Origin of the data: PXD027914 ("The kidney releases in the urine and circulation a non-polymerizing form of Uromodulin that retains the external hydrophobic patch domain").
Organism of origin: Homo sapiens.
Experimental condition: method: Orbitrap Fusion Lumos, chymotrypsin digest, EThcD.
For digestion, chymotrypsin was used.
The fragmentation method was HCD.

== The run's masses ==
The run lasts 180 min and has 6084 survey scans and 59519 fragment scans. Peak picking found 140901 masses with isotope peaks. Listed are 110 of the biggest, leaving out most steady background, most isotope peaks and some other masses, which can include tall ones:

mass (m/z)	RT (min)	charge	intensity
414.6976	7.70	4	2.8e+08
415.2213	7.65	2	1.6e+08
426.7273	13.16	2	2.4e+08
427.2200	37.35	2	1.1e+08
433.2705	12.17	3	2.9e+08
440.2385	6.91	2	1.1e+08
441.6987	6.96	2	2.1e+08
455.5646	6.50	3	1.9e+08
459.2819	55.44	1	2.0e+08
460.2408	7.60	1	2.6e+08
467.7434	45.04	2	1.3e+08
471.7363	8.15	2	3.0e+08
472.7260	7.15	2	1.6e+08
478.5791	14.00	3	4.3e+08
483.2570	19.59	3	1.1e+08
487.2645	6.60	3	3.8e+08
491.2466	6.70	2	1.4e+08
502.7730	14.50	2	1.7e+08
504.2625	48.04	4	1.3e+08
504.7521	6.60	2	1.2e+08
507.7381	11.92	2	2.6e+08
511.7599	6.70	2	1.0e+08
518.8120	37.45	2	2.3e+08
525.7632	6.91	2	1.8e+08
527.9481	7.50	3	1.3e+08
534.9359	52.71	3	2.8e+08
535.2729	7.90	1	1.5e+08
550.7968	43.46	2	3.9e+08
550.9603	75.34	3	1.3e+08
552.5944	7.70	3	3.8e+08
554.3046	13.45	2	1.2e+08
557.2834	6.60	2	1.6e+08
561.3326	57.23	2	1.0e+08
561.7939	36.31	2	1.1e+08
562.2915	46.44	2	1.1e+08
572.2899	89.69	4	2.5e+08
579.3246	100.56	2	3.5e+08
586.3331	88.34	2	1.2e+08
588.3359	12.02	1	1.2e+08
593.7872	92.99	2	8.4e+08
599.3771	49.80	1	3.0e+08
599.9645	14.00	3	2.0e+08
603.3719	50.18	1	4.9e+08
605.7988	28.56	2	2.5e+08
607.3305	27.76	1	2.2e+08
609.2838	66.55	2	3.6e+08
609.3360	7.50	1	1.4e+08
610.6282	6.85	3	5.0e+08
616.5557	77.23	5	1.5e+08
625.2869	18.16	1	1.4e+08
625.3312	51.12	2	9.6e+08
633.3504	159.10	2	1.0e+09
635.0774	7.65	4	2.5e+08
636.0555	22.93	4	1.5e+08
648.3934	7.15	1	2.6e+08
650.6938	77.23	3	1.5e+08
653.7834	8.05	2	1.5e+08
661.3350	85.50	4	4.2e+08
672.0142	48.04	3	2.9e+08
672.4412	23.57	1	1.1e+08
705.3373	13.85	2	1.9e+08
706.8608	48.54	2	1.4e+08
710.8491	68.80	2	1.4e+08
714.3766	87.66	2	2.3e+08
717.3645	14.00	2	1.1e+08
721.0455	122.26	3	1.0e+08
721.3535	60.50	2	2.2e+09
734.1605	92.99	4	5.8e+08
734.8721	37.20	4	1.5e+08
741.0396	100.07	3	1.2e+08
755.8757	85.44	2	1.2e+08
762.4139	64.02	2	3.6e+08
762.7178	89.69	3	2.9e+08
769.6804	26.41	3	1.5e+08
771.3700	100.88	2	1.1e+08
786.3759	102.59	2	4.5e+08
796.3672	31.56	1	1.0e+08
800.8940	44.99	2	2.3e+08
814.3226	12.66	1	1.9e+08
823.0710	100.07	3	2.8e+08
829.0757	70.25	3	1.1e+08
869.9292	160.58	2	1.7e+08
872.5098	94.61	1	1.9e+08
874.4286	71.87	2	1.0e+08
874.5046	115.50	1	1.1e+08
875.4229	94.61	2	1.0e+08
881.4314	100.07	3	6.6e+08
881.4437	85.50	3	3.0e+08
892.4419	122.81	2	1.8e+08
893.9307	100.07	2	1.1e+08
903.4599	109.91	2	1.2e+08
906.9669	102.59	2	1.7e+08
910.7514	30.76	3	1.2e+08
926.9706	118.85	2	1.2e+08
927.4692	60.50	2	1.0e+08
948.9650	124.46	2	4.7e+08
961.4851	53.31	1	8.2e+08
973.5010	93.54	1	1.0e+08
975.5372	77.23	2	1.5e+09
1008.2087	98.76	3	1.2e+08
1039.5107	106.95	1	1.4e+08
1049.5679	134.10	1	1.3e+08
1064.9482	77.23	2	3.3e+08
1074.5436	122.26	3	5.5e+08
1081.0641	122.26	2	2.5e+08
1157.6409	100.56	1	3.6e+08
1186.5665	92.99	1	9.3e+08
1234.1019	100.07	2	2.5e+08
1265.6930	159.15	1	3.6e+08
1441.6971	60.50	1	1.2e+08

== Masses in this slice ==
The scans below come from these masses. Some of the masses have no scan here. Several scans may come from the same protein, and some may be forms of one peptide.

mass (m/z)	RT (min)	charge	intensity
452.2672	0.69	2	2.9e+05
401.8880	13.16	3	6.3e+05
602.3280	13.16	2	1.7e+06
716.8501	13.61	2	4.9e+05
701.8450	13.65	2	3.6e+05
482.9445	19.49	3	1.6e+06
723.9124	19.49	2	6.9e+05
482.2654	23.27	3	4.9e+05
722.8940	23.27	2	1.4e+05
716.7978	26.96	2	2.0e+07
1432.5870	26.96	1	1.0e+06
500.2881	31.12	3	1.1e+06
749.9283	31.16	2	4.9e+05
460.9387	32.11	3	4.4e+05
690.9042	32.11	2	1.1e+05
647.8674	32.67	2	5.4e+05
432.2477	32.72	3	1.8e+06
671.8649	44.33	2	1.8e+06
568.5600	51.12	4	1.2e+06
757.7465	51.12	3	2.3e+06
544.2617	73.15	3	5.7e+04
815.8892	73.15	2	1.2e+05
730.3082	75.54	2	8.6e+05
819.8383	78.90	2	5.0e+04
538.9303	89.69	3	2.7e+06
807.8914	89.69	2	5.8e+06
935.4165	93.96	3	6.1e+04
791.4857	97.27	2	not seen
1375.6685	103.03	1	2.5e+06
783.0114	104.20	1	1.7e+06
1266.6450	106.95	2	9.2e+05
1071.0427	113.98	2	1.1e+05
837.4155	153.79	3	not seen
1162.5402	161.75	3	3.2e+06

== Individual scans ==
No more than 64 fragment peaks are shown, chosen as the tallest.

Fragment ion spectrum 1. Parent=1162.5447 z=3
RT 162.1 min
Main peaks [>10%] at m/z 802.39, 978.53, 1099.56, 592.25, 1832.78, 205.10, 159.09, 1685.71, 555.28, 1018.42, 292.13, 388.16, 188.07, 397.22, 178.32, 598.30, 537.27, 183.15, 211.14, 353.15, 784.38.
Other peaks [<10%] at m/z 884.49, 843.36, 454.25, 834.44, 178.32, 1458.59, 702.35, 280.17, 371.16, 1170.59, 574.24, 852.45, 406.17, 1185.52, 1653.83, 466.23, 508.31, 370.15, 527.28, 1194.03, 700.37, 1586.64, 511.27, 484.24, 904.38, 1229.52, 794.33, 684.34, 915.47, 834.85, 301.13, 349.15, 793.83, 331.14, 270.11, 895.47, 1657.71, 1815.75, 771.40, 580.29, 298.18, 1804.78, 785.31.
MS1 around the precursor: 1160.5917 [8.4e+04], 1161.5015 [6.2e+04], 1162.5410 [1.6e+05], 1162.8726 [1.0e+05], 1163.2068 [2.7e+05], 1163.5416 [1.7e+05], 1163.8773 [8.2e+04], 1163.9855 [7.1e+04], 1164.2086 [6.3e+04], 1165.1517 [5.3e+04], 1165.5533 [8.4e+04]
Marked peaks: none
What it could be: unidentified

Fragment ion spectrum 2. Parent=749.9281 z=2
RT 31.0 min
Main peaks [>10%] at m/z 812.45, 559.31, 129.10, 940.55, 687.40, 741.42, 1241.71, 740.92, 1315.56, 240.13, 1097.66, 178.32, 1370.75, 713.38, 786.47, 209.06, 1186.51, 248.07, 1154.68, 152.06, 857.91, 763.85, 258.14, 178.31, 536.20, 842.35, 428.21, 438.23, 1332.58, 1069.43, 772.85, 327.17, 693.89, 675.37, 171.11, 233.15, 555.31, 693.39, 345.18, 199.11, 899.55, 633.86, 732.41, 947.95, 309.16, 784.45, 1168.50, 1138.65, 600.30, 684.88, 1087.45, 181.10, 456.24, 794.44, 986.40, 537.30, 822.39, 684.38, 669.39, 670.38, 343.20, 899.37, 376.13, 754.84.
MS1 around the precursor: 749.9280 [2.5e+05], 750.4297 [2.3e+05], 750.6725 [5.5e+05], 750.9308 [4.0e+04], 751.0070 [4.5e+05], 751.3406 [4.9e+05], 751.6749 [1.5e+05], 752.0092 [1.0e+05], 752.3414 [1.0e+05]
Marked peaks: int. PT-28 (171.11), int. PT-18 (181.10), int. PT (199.11), y2 (233.15), b2-18 (240.13), b2 (258.14), b3-18 (327.17), y3-18 (343.20), b3 (345.18), int. PTQT (428.21), y5 (559.31), b6 (600.30), b12^2 (633.86), y6-18 (669.39), y6-17 (670.38), b13-18^2 (675.37), b13^2 (684.38), b13^2 iso1 (684.88), y6 (687.40), b7 (713.38), p-18^2 (740.92), p-17^2 (741.42), a8 (784.45), y7 (786.47), b8-18 (794.44), b8 (812.45), y8 (899.55), b9 (940.55), y10 (1097.66), b11 (1138.65), y11 (1154.68), y12 (1241.71), y13 (1370.75)
What it could be:
- KESGPTLVKPTQTL (near certain)

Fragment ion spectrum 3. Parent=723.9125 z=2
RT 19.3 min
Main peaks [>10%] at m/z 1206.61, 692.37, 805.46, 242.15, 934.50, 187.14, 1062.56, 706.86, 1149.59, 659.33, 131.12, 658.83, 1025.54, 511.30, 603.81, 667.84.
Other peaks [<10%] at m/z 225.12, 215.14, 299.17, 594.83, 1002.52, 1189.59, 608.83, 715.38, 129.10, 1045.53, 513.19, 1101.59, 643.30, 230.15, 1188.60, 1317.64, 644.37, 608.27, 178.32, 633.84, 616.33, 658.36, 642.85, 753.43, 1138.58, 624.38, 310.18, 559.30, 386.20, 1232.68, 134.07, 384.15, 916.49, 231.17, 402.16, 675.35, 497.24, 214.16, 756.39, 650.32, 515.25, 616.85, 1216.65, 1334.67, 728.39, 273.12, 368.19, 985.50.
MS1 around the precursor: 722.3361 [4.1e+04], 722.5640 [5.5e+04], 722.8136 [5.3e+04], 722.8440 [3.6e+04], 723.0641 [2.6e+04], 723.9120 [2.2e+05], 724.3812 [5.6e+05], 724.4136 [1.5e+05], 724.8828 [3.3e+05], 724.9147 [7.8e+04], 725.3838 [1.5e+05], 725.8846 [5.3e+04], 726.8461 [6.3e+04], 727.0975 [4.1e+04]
Marked peaks: a2 (187.14), b2 (215.14), y2 (231.17), b11^2 (608.83), y11^2 (616.85), b12^2 (658.36), b11 (1216.65), y11 (1232.68)
What it could be:
- TITKDTSKNQVVL (very likely)
Apparently also in the isolation window: LQGSQELPREKY, charge 2, m/z 724.38; its peaks: b2 (242.15), b3 (299.17), y2 (310.18), b4 (386.20), b6 (643.30), y5 (692.37), b7 (756.39), y6 (805.46), y7 (934.50), y8 (1062.56), b10 (1138.58), y9 (1149.59), y10 (1206.61), y11 (1334.67)

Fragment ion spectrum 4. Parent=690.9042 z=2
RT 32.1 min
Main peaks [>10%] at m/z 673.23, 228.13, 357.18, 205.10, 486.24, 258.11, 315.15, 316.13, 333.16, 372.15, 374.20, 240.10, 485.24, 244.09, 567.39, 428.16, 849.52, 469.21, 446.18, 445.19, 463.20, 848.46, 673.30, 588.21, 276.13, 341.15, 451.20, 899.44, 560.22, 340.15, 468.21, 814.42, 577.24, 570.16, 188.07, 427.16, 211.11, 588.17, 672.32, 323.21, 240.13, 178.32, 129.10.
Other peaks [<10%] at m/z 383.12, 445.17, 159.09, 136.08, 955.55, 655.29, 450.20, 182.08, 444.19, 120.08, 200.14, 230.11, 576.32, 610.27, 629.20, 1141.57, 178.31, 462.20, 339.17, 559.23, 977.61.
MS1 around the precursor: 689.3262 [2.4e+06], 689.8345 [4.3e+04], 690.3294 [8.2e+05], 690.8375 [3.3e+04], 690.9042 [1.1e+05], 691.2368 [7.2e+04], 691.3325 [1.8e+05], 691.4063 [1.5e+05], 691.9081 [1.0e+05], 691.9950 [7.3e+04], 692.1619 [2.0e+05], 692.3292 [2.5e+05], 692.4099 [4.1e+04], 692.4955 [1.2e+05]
Marked peaks: imm(F) (120.08), b2 (276.13), y5 (567.39), b7 (814.42), y8 (849.52), y9 (977.61)
What it could be:
- FQQKPGQPPKLL (very likely)

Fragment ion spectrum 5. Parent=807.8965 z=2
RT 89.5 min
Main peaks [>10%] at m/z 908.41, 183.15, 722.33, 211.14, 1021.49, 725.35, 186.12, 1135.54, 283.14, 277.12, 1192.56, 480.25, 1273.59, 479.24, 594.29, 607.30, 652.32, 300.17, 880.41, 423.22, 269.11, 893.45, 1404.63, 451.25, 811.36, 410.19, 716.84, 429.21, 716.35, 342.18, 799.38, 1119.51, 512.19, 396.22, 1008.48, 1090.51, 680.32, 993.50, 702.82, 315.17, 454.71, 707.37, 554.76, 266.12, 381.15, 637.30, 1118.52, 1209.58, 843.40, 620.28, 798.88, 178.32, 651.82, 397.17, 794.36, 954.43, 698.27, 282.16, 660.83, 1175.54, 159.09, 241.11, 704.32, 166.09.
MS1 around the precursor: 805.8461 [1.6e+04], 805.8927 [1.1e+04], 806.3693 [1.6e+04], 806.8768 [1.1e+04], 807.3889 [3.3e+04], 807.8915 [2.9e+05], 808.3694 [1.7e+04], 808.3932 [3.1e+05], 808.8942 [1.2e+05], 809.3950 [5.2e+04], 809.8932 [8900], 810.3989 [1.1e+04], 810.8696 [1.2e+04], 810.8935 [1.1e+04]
Marked peaks: imm(W) (159.09), y1 (166.09), a2 (183.15), int. GK (186.12), b2 (211.14), int. MH-28 (241.11), int. HQ (266.12), int. MH (269.11), y2-18 (277.12), int. NGK (300.17), int. GKE (315.17), b3 (342.18), int. HQD (381.15), int. MHQ (397.17), y3 (423.22), int. NGKE (429.21), a4 (451.25), b7^2 (454.71), b4 (479.24), y4 (480.25), int. MHQD (512.19), y5 (594.29), b5 (607.30), y10^2 (637.30), b11-18^2 (651.82), b11-17^2 (652.32), b11^2 (660.83), y11^2 (702.82), b6-18 (704.32), y6 (707.37), b12-18^2 (716.35), b12-17^2 (716.84), b6 (722.33), b12^2 (725.35), p-18^2 (798.88), p-17^2 (799.38), a7 (880.41), y7 (893.45), b7 (908.41), a8 (993.50), y8 (1008.48), b8 (1021.49), y9-17 (1119.51), b9 (1135.54), b10-17 (1175.54), b10 (1192.56), y10 (1273.59), y11 (1404.63)
What it could be:
- PIMHQDWLNGKEF (very likely)

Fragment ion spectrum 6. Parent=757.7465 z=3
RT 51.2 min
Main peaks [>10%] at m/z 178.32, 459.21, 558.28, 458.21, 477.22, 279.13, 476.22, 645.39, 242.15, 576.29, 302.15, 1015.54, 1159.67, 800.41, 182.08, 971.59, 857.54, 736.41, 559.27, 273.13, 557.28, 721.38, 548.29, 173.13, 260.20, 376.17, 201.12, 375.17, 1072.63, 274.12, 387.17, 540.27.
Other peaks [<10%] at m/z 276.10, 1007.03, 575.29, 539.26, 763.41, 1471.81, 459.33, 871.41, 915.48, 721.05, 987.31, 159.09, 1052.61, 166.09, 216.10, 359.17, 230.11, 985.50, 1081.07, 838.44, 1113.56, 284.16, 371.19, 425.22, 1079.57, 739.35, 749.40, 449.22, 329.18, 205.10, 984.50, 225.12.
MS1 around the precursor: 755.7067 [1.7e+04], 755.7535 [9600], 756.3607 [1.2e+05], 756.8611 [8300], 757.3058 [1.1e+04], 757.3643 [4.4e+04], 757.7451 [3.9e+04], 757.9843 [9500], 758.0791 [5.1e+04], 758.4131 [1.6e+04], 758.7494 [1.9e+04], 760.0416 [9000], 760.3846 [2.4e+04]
Marked peaks: b2-17 (225.12), b2 (242.15), y2 (260.20), b3 (329.18), int. LGEA (371.19), y4 (459.33), y6 (645.39), y14^2 (736.41), b7 (800.41), y8 (857.54), y17^2 (915.48), y9 (971.59), b9 (984.50), b9 iso1 (985.50), y19-17^2 (1007.03), y19^2 (1015.54), y10 (1072.63), y20^2 (1079.57), y11 (1159.67), y14 (1471.81)
What it could be:
- IQSLKDDPSQSTNVLGEAKKL (near certain)

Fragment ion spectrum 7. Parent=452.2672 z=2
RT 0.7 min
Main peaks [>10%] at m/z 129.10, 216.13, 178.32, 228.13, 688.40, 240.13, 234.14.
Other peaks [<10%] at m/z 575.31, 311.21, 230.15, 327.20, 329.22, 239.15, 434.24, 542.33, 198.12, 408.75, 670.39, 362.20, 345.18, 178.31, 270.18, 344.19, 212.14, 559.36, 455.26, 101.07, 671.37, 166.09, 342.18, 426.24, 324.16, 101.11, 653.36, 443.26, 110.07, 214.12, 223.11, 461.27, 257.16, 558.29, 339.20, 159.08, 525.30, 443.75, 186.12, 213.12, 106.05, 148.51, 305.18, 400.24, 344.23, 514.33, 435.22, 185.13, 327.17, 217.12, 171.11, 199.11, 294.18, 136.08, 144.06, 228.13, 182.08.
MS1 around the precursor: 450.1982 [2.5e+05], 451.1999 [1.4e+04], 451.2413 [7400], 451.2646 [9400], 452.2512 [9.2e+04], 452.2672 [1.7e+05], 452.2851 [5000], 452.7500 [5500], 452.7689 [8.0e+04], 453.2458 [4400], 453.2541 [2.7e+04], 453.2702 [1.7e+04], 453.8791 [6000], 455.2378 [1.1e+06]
Marked peaks: imm(Q) (101.07), imm(K) (101.11), y1 (106.05), b2-18 (198.12), b2-17 (199.11), b2 (216.13), y2-17 (217.12), y2 (234.14), b3-18 (311.21), int. LNV (327.20), b3 (329.22), int. NVQ (342.18), y3-18 (344.19), y3-17 (345.18), y3 (362.20), y7-17^2 (400.24), y7^2 (408.75), b4-17 (426.24), b4 (443.26), p-17^2 (443.75), int. LNVQ (455.26), y4 (461.27), a5 (514.33), b5-17 (525.30), b5 (542.33), y5-17 (558.29), y5 (575.31), b6-17 (653.36), b6 (670.39), y6-17 (671.37), y6 (688.40)
What it could be:
- SKLNVQKS (near certain)

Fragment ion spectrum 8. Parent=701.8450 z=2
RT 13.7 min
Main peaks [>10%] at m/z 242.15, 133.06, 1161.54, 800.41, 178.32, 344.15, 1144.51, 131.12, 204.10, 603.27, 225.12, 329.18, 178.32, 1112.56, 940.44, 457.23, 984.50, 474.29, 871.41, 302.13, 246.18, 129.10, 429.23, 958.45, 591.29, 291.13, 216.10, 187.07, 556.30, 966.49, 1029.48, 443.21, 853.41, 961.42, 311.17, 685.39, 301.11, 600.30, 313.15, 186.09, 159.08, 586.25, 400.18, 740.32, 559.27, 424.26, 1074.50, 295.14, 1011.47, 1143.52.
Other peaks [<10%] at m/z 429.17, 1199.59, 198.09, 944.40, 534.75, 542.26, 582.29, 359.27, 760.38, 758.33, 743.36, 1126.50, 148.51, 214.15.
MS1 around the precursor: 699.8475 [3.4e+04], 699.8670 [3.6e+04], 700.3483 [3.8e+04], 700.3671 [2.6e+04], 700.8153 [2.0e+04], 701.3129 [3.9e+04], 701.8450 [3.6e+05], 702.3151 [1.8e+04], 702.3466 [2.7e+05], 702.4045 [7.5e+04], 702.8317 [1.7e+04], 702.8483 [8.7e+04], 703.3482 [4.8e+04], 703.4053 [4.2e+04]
Marked peaks: y1 (133.06), int. SA (159.08), y2-18 (186.09), y2-17 (187.07), int. QS-18 (198.09), y2 (204.10), a2 (214.15), int. QS (216.10), b2-17 (225.12), b2 (242.15), y3 (291.13), int. PSQ-18 (295.14), b3-18 (311.17), int. PSQ (313.15), b3 (329.18), int. PSQS (400.18), b4-18 (424.26), y6-17 (586.25), b11-18^2 (591.29), b11^2 (600.30), y6 (603.27), b6 (685.39), b7 (800.41), y9-17 (944.40), y9 (961.42), b9-18 (966.49), b9 (984.50), y10 (1074.50), b10 (1112.56), y11-18 (1143.52), y11-17 (1144.51), y11 (1161.54), b11 (1199.59)
What it could be:
- IQSLKDDPSQSAN (near certain)

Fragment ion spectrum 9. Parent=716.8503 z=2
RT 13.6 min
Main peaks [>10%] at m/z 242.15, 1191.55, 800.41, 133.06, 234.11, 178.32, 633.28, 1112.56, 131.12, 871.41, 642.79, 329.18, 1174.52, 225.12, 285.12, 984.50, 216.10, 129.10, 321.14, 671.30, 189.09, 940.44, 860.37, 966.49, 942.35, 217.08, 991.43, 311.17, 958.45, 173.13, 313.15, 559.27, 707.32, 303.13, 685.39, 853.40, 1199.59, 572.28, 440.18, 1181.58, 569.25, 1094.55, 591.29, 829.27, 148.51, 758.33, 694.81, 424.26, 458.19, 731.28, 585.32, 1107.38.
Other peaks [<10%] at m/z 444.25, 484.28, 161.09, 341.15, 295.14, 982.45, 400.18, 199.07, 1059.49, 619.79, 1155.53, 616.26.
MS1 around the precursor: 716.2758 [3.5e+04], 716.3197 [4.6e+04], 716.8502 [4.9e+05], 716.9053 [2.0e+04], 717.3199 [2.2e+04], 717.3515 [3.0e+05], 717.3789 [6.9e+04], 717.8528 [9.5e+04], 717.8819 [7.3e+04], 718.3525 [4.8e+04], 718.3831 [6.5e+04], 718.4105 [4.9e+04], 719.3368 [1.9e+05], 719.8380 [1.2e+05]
Compared with scan 6, this peptide measures about 838.53 Da lighter. Recurring here: that scan's b2, b3, b7 and b9. Shifted by that mass: that scan's y9 to 133.06 (y1 here), y10 to 234.11 (y2 here), y11 to 321.14 (y3 here), y14 to 633.28 (y6 here).
Marked peaks: y1 (133.06), int. ST-28 (161.09), int. ST (189.09), y2-18 (216.10), y2-17 (217.08), b2-17 (225.12), y2 (234.11), b2 (242.15), int. PSQ-18 (295.14), y3-18 (303.13), b3-18 (311.17), int. PSQ (313.15), y3 (321.14), b3 (329.18), int. PSQS (400.18), b4-18 (424.26), int. SLKD (444.25), b11-18^2 (591.29), y6-17 (616.26), y6 (633.28), b6 (685.39), y7-17 (731.28), b7 (800.41), b9-18 (966.49), b9 (984.50), y9 (991.43), b10-18 (1094.55), b10 (1112.56), y11-17 (1174.52), b11-18 (1181.58), y11 (1191.55), b11 (1199.59)
What it could be:
- IQSLKDDPSQSTN (near certain)

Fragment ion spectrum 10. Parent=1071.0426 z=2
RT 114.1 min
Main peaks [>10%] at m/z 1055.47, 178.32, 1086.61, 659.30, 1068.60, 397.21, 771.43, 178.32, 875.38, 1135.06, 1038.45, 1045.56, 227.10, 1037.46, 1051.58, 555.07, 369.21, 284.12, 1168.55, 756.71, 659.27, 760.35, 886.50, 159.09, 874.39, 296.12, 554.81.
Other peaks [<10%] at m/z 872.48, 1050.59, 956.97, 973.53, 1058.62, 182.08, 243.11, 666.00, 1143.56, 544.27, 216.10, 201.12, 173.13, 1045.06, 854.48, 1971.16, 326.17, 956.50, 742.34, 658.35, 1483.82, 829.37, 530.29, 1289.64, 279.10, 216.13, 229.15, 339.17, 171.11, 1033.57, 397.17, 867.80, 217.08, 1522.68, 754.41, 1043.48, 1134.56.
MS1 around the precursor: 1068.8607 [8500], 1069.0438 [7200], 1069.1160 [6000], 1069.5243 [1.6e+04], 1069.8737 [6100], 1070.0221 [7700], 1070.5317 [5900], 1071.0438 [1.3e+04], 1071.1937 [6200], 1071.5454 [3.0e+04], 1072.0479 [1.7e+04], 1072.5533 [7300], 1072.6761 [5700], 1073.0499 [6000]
Marked peaks: int. GI (171.11), a2 (173.13), y1 (182.08), b2 (201.12), int. TN (216.10), int. SK (216.13), int. DT (217.08), int. PE (227.10), int. NQ (243.11), y2-17 (279.10), int. PEG (284.12), y2 (296.12), y3 (397.17), int. LPEG (397.21), b5 (530.29), int. PEGIF (544.27), b6 (658.35), y5 (659.27), int. PEGIFD (659.30), b7-17 (754.41), b7 (771.43), y7 (829.37), b8-18 (854.48), b8 (872.48), b9-17 (956.50), b9 (973.53), y9-18 (1037.46), y9-17 (1038.45), y9 (1055.47), a10 (1058.62), b10-18 (1068.60), b10 (1086.61), y10 (1168.55)
What it could be:
- SLSKNQLTTLPEGIFDTNY (near certain)

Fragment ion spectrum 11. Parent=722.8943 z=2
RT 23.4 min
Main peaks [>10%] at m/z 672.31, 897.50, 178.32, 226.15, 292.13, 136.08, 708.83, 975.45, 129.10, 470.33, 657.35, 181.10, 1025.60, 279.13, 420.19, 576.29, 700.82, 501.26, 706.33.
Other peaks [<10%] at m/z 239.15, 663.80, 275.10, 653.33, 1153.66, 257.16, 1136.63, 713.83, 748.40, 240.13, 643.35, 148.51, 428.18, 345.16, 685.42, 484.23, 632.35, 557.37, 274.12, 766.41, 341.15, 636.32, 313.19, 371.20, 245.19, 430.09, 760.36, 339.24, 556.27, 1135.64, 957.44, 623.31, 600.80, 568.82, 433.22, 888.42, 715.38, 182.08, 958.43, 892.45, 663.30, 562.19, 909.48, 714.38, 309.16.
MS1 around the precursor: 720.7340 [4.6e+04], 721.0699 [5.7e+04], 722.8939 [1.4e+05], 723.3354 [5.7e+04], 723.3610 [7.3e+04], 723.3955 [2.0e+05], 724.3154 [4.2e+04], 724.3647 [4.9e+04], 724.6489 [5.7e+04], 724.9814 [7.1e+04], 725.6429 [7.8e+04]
Marked peaks: imm(Y) (136.08), y2 (245.19), b2-18 (274.12), b2-17 (275.10), b2 (292.13), int. SPK (313.19), int. PKL (339.24), int. PDQ (341.15), b3 (420.19), int. PDQS (428.18), y4 (470.33), y5 (557.37), y10-17^2 (568.82), b10^2 (600.80), y11-18^2 (632.35), int. PDQSPK (653.33), b11^2 (657.35), y6 (685.42), p-17^2 (714.38), b6 (760.36), b7 (888.42), y8 (897.50), b8-18 (957.44), b8-17 (958.43), b8 (975.45), y9 (1025.60), y10-18 (1135.64), y10-17 (1136.63), y10 (1153.66)
What it could be:
- YQQKPDQSPKLL (near certain)

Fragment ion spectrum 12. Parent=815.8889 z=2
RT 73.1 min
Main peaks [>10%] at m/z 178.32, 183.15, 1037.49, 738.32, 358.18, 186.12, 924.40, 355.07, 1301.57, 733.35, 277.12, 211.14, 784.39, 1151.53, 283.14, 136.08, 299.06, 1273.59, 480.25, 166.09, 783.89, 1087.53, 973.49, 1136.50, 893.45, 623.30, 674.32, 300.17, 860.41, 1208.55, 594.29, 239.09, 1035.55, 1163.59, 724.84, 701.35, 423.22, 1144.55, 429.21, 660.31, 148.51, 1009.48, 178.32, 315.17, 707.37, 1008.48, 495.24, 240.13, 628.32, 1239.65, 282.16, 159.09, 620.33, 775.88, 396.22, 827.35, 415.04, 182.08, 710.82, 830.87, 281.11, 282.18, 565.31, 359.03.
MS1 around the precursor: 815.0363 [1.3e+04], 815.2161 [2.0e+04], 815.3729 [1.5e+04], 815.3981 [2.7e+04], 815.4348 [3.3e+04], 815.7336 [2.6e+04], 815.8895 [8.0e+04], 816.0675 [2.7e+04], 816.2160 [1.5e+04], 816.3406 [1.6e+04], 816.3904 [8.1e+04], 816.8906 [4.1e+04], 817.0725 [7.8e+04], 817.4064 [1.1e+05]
Compared with scan 5, the neutral mass is about 15.98 Da heavier. The peaks in common include scan 5's y1, y3, y4, y5, y6, y7, y8 and y10. Moved by the same mass: scan 5's b3 to 358.18, b4 to 495.24, b5 to 623.30, b6 to 738.32, b7 to 924.40.
Marked peaks: imm(W) (159.09), y1 (166.09), a2 (183.15), int. GK (186.12), b2 (211.14), y2-18 (277.12), int. NGK (300.17), int. GKE (315.17), b3 (358.18), y3 (423.22), int. NGKE (429.21), y4 (480.25), b4 (495.24), y5 (594.29), b5 (623.30), b11-17^2 (660.31), b6-64 (674.32), y6 (707.37), y11^2 (710.82), b12-17^2 (724.84), b12^2 (733.35), b6 (738.32), p-64^2 (783.89), p-64^2 iso1 (784.39), b7-64 (860.41), y7 (893.45), b7 (924.40), b8-64 (973.49), y8 (1008.48), a8 (1009.48), b8 (1037.49), b9-64 (1087.53), b10-64 (1144.55), b9 (1151.53), b10 (1208.55), y10 (1273.59)
What it could be:
- PIM[Oxidation]HQDWLNGKEF (near certain)

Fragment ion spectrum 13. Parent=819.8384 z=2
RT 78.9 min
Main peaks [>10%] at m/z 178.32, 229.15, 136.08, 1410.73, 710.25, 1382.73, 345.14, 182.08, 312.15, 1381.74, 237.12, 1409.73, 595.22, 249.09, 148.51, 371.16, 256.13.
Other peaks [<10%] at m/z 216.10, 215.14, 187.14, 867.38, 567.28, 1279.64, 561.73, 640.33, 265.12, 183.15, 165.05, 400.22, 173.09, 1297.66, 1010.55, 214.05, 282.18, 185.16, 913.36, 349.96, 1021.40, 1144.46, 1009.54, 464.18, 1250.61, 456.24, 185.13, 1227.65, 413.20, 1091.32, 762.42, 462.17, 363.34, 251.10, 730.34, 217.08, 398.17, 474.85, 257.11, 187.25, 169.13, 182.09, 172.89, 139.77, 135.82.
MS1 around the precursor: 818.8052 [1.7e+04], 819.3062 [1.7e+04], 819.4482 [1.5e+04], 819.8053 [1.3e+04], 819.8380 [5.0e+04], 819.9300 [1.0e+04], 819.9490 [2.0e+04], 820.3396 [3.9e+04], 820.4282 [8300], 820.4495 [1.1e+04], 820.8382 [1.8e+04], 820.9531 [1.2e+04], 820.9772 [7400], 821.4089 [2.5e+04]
Marked peaks: imm(Y) (136.08), y1 (182.08), b2 (249.09), int. DPV (312.15), y2 (345.14), int. PVDT (413.20), int. TNMD (462.17), b4 (464.18), b5 (595.22), b6 (710.25), b9 (1021.40)
What it could be:
- TM[Oxidation]TNMDPVDTATYY (near certain)

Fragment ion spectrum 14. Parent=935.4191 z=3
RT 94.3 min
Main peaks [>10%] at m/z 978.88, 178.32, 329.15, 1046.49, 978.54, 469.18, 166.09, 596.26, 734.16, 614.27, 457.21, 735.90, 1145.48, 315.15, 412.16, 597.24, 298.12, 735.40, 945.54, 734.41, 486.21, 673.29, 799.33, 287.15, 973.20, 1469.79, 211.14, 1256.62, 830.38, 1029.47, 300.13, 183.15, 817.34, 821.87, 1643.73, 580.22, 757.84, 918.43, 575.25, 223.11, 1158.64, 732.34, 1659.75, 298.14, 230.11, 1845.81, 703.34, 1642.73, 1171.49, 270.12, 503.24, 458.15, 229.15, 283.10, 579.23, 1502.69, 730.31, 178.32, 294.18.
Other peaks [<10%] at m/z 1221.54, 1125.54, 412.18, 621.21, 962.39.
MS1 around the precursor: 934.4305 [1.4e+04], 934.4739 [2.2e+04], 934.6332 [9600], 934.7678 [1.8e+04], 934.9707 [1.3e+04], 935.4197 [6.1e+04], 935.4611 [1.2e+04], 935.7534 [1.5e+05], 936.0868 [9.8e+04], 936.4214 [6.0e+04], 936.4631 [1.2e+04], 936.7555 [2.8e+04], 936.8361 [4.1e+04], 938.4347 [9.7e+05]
Marked peaks: y1 (166.09), a2 (287.15), b2-17 (298.12), int. PAE (298.14), int. NGQ (300.13), b2 (315.15), y2 (329.15), b3-17 (412.16), int. PAEN (412.18), b4-17 (469.18), b4 (486.21), int. PAENY (575.25), b5-18 (596.26), b5-17 (597.24), b5 (614.27), int. PAENYK (703.34), b13-17^2 (757.84), b14-17^2 (821.87), b14^2 (830.38), b10-17 (1171.49), b14-17 (1642.73), b14-17 iso1 (1643.73), b14 (1659.75)
What it could be:
- QWNGQPAENYKNTQPIMNTN[Deamidated]GSYF as its M+1 isotope (likely)
- QWNGQPAENYKNTQPIMN[Deamidated]TNGSYF as its M+1 isotope (long shot)

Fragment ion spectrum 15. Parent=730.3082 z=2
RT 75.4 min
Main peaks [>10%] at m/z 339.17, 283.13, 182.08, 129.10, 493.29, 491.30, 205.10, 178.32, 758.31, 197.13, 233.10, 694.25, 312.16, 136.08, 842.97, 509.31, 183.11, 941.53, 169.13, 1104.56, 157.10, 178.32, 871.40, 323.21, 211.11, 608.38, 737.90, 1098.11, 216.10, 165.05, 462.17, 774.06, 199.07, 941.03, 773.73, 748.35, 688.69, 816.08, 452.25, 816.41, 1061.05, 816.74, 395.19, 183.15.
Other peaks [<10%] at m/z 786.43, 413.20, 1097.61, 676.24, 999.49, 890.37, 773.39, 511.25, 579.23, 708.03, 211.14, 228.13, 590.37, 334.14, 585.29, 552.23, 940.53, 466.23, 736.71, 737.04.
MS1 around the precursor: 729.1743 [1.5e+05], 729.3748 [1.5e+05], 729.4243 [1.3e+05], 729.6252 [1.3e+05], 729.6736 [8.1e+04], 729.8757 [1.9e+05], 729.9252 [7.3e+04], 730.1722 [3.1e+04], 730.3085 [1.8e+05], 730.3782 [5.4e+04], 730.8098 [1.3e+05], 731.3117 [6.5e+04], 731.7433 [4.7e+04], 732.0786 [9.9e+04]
Marked peaks: imm(Y) (136.08), y1 (182.08), a2 (205.10), b2 (233.10), y2 (283.13), int. DPV (312.16), b3 (334.14), int. PVDT (413.20), int. TNMD (462.17), y5-18 (552.23), b5 (579.23), int. PVDTAT (585.29), b6-18 (676.24), b6 (694.25), y7-18 (748.35), b8 (890.37)
What it could be:
- TMTNMDPVDTATY (near certain)

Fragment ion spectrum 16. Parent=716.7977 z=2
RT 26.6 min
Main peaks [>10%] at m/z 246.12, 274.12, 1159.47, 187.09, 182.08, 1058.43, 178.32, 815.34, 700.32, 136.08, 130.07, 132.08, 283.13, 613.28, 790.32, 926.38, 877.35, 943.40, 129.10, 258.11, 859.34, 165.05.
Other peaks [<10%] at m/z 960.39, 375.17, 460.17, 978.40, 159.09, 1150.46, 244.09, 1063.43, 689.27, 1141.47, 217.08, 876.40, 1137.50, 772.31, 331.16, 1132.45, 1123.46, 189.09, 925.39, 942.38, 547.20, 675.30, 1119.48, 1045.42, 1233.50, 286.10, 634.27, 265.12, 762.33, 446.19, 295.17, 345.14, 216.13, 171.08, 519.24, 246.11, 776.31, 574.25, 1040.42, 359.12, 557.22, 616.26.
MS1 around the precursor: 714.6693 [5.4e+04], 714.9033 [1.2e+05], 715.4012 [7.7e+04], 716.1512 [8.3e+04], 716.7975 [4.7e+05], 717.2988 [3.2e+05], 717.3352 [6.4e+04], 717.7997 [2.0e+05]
Marked peaks: imm(Y) (136.08), imm(W) (159.09), int. ST-18 (171.08), y1 (182.08), int. ST (189.09), int. SK (216.13), int. TD (217.08), int. DQ (244.09), a2 (246.12), y2-18 (265.12), b2 (274.12), y2 (283.13), int. DSK (331.16), int. TDQ (345.14), int. DQD (359.12), b3 (375.17), int. DSKD (446.19), int. TDQD (460.17), y5 (613.28), y6 (700.32), y7 (815.34), y8-18 (925.39), y8-17 (926.38), y8 (943.40), y9-18 (1040.42), b9-18 (1045.42), y9 (1058.43), b9 (1063.43), b10-18 (1132.45), y10-18 (1141.47), b10 (1150.46), y10 (1159.47), b11-18 (1233.50)
What it could be:
- SWTDQDSKDSTY (near certain)

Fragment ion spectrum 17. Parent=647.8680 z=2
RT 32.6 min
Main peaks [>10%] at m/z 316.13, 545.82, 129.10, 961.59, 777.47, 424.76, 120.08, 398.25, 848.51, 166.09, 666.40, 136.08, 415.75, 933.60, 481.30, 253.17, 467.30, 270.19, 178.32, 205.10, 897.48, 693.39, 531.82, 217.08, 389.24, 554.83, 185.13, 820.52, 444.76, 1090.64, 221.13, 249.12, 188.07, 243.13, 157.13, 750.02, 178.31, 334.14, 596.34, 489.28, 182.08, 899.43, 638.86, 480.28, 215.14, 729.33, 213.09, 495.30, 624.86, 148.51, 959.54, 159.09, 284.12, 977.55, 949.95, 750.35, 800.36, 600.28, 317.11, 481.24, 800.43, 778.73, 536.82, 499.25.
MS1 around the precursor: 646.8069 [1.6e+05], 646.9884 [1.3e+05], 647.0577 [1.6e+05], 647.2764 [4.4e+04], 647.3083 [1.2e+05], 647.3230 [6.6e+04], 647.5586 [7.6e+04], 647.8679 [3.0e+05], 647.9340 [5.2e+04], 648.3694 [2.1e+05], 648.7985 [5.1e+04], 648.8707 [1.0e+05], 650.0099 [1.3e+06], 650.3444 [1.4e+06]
Marked peaks: int. AL-28 (157.13), imm(W) (159.09), int. AL (185.13), y1 (205.10), int. LE-28 (215.14), int. LE (243.13), b2-17 (253.17), b2 (270.19), y2-18 (316.13), y2 (334.14), b7^2 (389.24), b3 (398.25), b8-18^2 (415.75), b8^2 (424.76), b9^2 (481.30), b4 (495.30), b10-18^2 (536.82), b10^2 (545.82), int. PGKALE (596.34), p-18^2 (638.86), b7 (777.47), y7 (800.43), a8 (820.52), b8 (848.51), y8 (897.48), a9 (933.60), b9 (961.59), b10 (1090.64)
What it could be:
- IRQPPGKALEW (near certain)

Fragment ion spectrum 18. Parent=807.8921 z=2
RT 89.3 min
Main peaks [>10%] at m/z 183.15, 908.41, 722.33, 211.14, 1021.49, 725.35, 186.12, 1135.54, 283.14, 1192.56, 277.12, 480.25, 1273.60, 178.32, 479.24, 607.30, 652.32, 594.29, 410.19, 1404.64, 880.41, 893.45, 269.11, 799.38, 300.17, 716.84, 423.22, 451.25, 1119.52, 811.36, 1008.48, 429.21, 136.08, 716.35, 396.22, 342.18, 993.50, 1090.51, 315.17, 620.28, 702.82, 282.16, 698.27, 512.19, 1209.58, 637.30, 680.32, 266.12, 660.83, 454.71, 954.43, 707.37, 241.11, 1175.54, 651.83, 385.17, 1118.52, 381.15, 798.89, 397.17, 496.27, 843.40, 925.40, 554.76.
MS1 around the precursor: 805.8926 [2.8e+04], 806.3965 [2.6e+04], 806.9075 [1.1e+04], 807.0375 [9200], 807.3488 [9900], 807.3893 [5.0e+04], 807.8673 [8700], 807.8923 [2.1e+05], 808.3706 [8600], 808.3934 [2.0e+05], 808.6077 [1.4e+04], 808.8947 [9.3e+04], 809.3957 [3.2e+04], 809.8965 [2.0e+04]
The same precursor as scan 5 and at about the same time. Recurring here: that scan's y5, y6, y7, y8, y10, y10^2, y11 and y11^2.
Marked peaks: a2 (183.15), int. GK (186.12), b2 (211.14), int. MH-28 (241.11), int. HQ (266.12), int. MH (269.11), y2-18 (277.12), int. NGK (300.17), int. GKE (315.17), b3 (342.18), int. HQD (381.15), int. MHQ (397.17), y3 (423.22), int. NGKE (429.21), a4 (451.25), b7^2 (454.71), b4 (479.24), y4 (480.25), int. MHQD (512.19), y5 (594.29), b5 (607.30), y10^2 (637.30), b11-18^2 (651.83), b11-17^2 (652.32), b11^2 (660.83), y11^2 (702.82), y6 (707.37), b12-18^2 (716.35), b12-17^2 (716.84), b6 (722.33), b12^2 (725.35), p-18^2 (798.89), p-17^2 (799.38), a7 (880.41), y7 (893.45), b7 (908.41), a8 (993.50), y8 (1008.48), b8 (1021.49), y9-17 (1119.52), b9 (1135.54), b10-17 (1175.54), b10 (1192.56), y10 (1273.60), y11 (1404.64)
What it could be:
- PIMHQDWLNGKEF (near certain)

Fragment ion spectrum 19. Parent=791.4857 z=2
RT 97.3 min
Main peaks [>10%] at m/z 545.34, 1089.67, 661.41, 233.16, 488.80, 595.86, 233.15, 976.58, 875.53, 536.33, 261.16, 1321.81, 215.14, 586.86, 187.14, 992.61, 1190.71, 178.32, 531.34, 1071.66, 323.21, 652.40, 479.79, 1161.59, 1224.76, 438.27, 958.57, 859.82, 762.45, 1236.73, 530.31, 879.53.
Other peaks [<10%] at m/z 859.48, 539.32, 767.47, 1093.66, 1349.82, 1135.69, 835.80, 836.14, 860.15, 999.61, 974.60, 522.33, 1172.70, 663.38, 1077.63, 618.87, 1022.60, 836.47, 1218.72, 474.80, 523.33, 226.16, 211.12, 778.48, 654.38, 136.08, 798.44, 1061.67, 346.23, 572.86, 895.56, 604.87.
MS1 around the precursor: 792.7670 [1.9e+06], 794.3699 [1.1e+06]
Marked peaks: y2-18 (215.14), y2 (233.15), a2 (233.16), b2 (261.16), int. PPK (323.21), y3 (346.23), b11^2 (618.87), y12-18^2 (652.40), int. PKDVLT (654.38), y12^2 (661.41), b6-17 (663.38), y9 (999.61), b9 (1022.60), b10 (1135.69), b11-18 (1218.72), y11 (1224.76), b11 (1236.73), y12 (1321.81), b12 (1349.82)
What it could be:
- IFPPKPKDVLTITL (near certain)

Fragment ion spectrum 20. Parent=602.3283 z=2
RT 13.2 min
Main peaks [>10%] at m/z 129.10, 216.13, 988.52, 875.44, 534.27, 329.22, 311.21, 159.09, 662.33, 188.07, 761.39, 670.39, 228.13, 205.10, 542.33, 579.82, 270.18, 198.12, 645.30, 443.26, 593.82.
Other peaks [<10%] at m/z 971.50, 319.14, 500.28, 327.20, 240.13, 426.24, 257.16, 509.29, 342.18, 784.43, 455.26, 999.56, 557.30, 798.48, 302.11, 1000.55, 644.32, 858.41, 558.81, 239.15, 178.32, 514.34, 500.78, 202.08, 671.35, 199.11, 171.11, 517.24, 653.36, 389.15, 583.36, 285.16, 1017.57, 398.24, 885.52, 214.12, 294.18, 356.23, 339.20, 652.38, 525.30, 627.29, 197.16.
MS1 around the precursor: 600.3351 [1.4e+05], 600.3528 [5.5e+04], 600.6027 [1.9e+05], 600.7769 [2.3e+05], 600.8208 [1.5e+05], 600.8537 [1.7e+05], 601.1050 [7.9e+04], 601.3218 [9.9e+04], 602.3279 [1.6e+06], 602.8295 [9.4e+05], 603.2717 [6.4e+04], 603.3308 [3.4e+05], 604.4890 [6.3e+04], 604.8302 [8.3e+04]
Compared with scan 7, this peptide measures about 300.12 Da heavier. Recurring here: scan 7's b2, b3, b4, b5 and b6. Shifted by that mass: scan 7's y2 to 534.27 (y4 here), y3 to 662.33 (y5 here), y4 to 761.39 (y6 here), y5 to 875.44 (y7 here), y6 to 988.52 (y8 here).
Marked peaks: imm(W) (159.09), b2-18 (198.12), b2-17 (199.11), int. SN (202.08), y1 (205.10), int. NV (214.12), b2 (216.13), int. LN (228.13), int. QK (257.16), y2-17 (302.11), b3-18 (311.21), y2 (319.14), int. LNV (327.20), b3 (329.22), int. NVQ (342.18), int. KLN (356.23), y3-17 (389.15), b4-17 (426.24), b4 (443.26), int. LNVQ (455.26), b9^2 (500.28), a5 (514.34), y4-17 (517.24), b5-17 (525.30), y4 (534.27), b5 (542.33), y9^2 (558.81), p-17^2 (593.82), y5-18 (644.32), y5-17 (645.30), b6-18 (652.38), b6-17 (653.36), y5 (662.33), b6 (670.39), y6 (761.39), b7 (798.48), y7-17 (858.41), y7 (875.44), b8 (885.52), y8-17 (971.50), y8 (988.52), b9 (999.56)
What it could be:
- SKLNVQKSNW (near certain)

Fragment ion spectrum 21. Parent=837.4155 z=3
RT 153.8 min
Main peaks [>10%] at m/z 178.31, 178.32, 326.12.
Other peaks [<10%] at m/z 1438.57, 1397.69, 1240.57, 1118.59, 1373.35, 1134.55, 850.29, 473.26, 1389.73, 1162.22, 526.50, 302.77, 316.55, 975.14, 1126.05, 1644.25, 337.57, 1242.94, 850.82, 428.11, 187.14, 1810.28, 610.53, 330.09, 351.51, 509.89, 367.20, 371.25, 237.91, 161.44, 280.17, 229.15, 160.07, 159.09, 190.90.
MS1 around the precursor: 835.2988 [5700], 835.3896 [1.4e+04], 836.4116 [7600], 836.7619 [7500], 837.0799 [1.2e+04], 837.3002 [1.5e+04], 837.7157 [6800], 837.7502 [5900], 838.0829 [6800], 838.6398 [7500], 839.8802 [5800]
Marked peaks: none
What it could be: no confident match

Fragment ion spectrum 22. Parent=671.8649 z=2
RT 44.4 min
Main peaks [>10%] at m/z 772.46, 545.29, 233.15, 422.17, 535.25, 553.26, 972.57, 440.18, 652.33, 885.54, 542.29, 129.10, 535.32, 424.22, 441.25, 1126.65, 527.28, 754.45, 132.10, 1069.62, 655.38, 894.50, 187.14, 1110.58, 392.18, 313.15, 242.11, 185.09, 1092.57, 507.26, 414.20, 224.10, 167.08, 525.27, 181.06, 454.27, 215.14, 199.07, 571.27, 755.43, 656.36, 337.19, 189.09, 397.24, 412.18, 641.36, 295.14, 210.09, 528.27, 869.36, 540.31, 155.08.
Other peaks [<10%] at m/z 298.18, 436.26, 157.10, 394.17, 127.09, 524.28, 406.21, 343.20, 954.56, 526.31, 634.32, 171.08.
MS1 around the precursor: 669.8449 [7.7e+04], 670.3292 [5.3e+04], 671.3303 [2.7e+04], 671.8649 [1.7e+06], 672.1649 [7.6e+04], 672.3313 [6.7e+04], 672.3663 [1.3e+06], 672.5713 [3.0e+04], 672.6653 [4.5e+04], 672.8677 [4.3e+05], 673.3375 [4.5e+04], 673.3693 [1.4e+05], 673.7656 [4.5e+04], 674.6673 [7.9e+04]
Marked peaks: int. GP-28 (127.09), y1 (132.10), int. GP (155.08), int. PS-28 (157.10), int. PS-18 (167.08), int. PS (185.09), a2 (189.09), b2-18 (199.07), y2-18 (215.14), int. SGP-18 (224.10), y2 (233.15), int. SGP (242.11), int. PSQ-18 (295.14), int. PSL (298.18), int. PSQ (313.15), y3-18 (343.20), int. PSLV (397.24), int. PSQT (414.20), b5-18 (440.18), int. KPSQ (441.25), y10-18^2 (526.31), y5-18 (527.28), y5-17 (528.27), y10^2 (535.32), y5 (545.29), b6-18 (553.26), b6 (571.27), b7-18 (652.33), y6-18 (655.38), y6-17 (656.36), y7-18 (754.45), y7-17 (755.43), y7 (772.46), y8 (885.54), y9-18 (954.56), y9 (972.57), y10 (1069.62), b11-18 (1092.57), b11 (1110.58), y11 (1126.65)
What it could be:
- ESGPSLVKPSQTL (near certain)

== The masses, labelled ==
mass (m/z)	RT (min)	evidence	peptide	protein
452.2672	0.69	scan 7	SKLNVQKS	-
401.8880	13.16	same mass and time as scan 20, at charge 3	SKLNVQKSNW	-
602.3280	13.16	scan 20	SKLNVQKSNW	-
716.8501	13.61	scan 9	IQSLKDDPSQSTN	spa of Staphylococcus aureus, a contaminant
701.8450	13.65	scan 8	IQSLKDDPSQSAN	spa of Staphylococcus aureus, a contaminant
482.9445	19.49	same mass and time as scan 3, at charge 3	TITKDTSKNQVVL	IGHV2-5
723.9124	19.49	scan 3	TITKDTSKNQVVL	IGHV2-5
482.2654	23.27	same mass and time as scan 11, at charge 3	YQQKPDQSPKLL	IGKV6D-21 (or a close relative)
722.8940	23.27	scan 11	YQQKPDQSPKLL	IGKV6D-21 (or a close relative)
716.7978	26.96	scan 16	SWTDQDSKDSTY	-
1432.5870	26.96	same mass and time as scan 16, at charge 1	SWTDQDSKDSTY	-
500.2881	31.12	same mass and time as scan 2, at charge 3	KESGPTLVKPTQTL	IGHV2-5
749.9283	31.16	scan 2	KESGPTLVKPTQTL	IGHV2-5
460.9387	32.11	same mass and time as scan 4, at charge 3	FQQKPGQPPKLL	-
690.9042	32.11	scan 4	FQQKPGQPPKLL	-
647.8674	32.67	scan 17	IRQPPGKALEW	IGHV2-5 (or a close relative)
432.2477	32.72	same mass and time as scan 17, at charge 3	IRQPPGKALEW	IGHV2-5 (or a close relative)
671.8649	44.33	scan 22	ESGPSLVKPSQTL	-
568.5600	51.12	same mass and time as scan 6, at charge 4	IQSLKDDPSQSTNVLGEAKKL	spa of Staphylococcus aureus, a contaminant
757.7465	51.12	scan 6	IQSLKDDPSQSTNVLGEAKKL	spa of Staphylococcus aureus, a contaminant
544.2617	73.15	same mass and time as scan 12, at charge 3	PIM[Oxidation]HQDWLNGKEF	-
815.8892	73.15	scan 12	PIM[Oxidation]HQDWLNGKEF	-
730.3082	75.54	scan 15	TMTNMDPVDTATY	IGHV2-5 (or a close relative)
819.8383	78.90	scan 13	TM[Oxidation]TNMDPVDTATYY	IGHV2-5 (or a close relative)
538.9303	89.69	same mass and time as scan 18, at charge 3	PIMHQDWLNGKEF	-
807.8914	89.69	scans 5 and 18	PIMHQDWLNGKEF	-
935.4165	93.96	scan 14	QWNGQPAENYKNTQPIMNTN[Deamidated]GSYF as its M+1 isotope (uncertain)	-
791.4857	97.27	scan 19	IFPPKPKDVLTITL	-
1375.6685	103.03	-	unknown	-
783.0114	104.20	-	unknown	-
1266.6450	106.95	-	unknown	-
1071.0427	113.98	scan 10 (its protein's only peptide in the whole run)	SLSKNQLTTLPEGIFDTNY	CPN2 (rests on one peptide)
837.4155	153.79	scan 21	unknown	-
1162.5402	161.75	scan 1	unknown	-

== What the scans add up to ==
- Scans 2, 3, 13, 15 and 17: 5 peptides of Immunoglobulin heavy variable 2-5 (IGHV2-5, P01817). These scans cover residues 24-37, 58-68 and 89-115 of its 119 residues. 3 of the peptides could also come from a close relative.
- Scans 6, 8 and 9: 3 peptides of Immunoglobulin G-binding protein A (spa, P38507, Staphylococcus aureus), a common contaminant. These scans cover residues 65-77 and 126-146 of its 508 residues.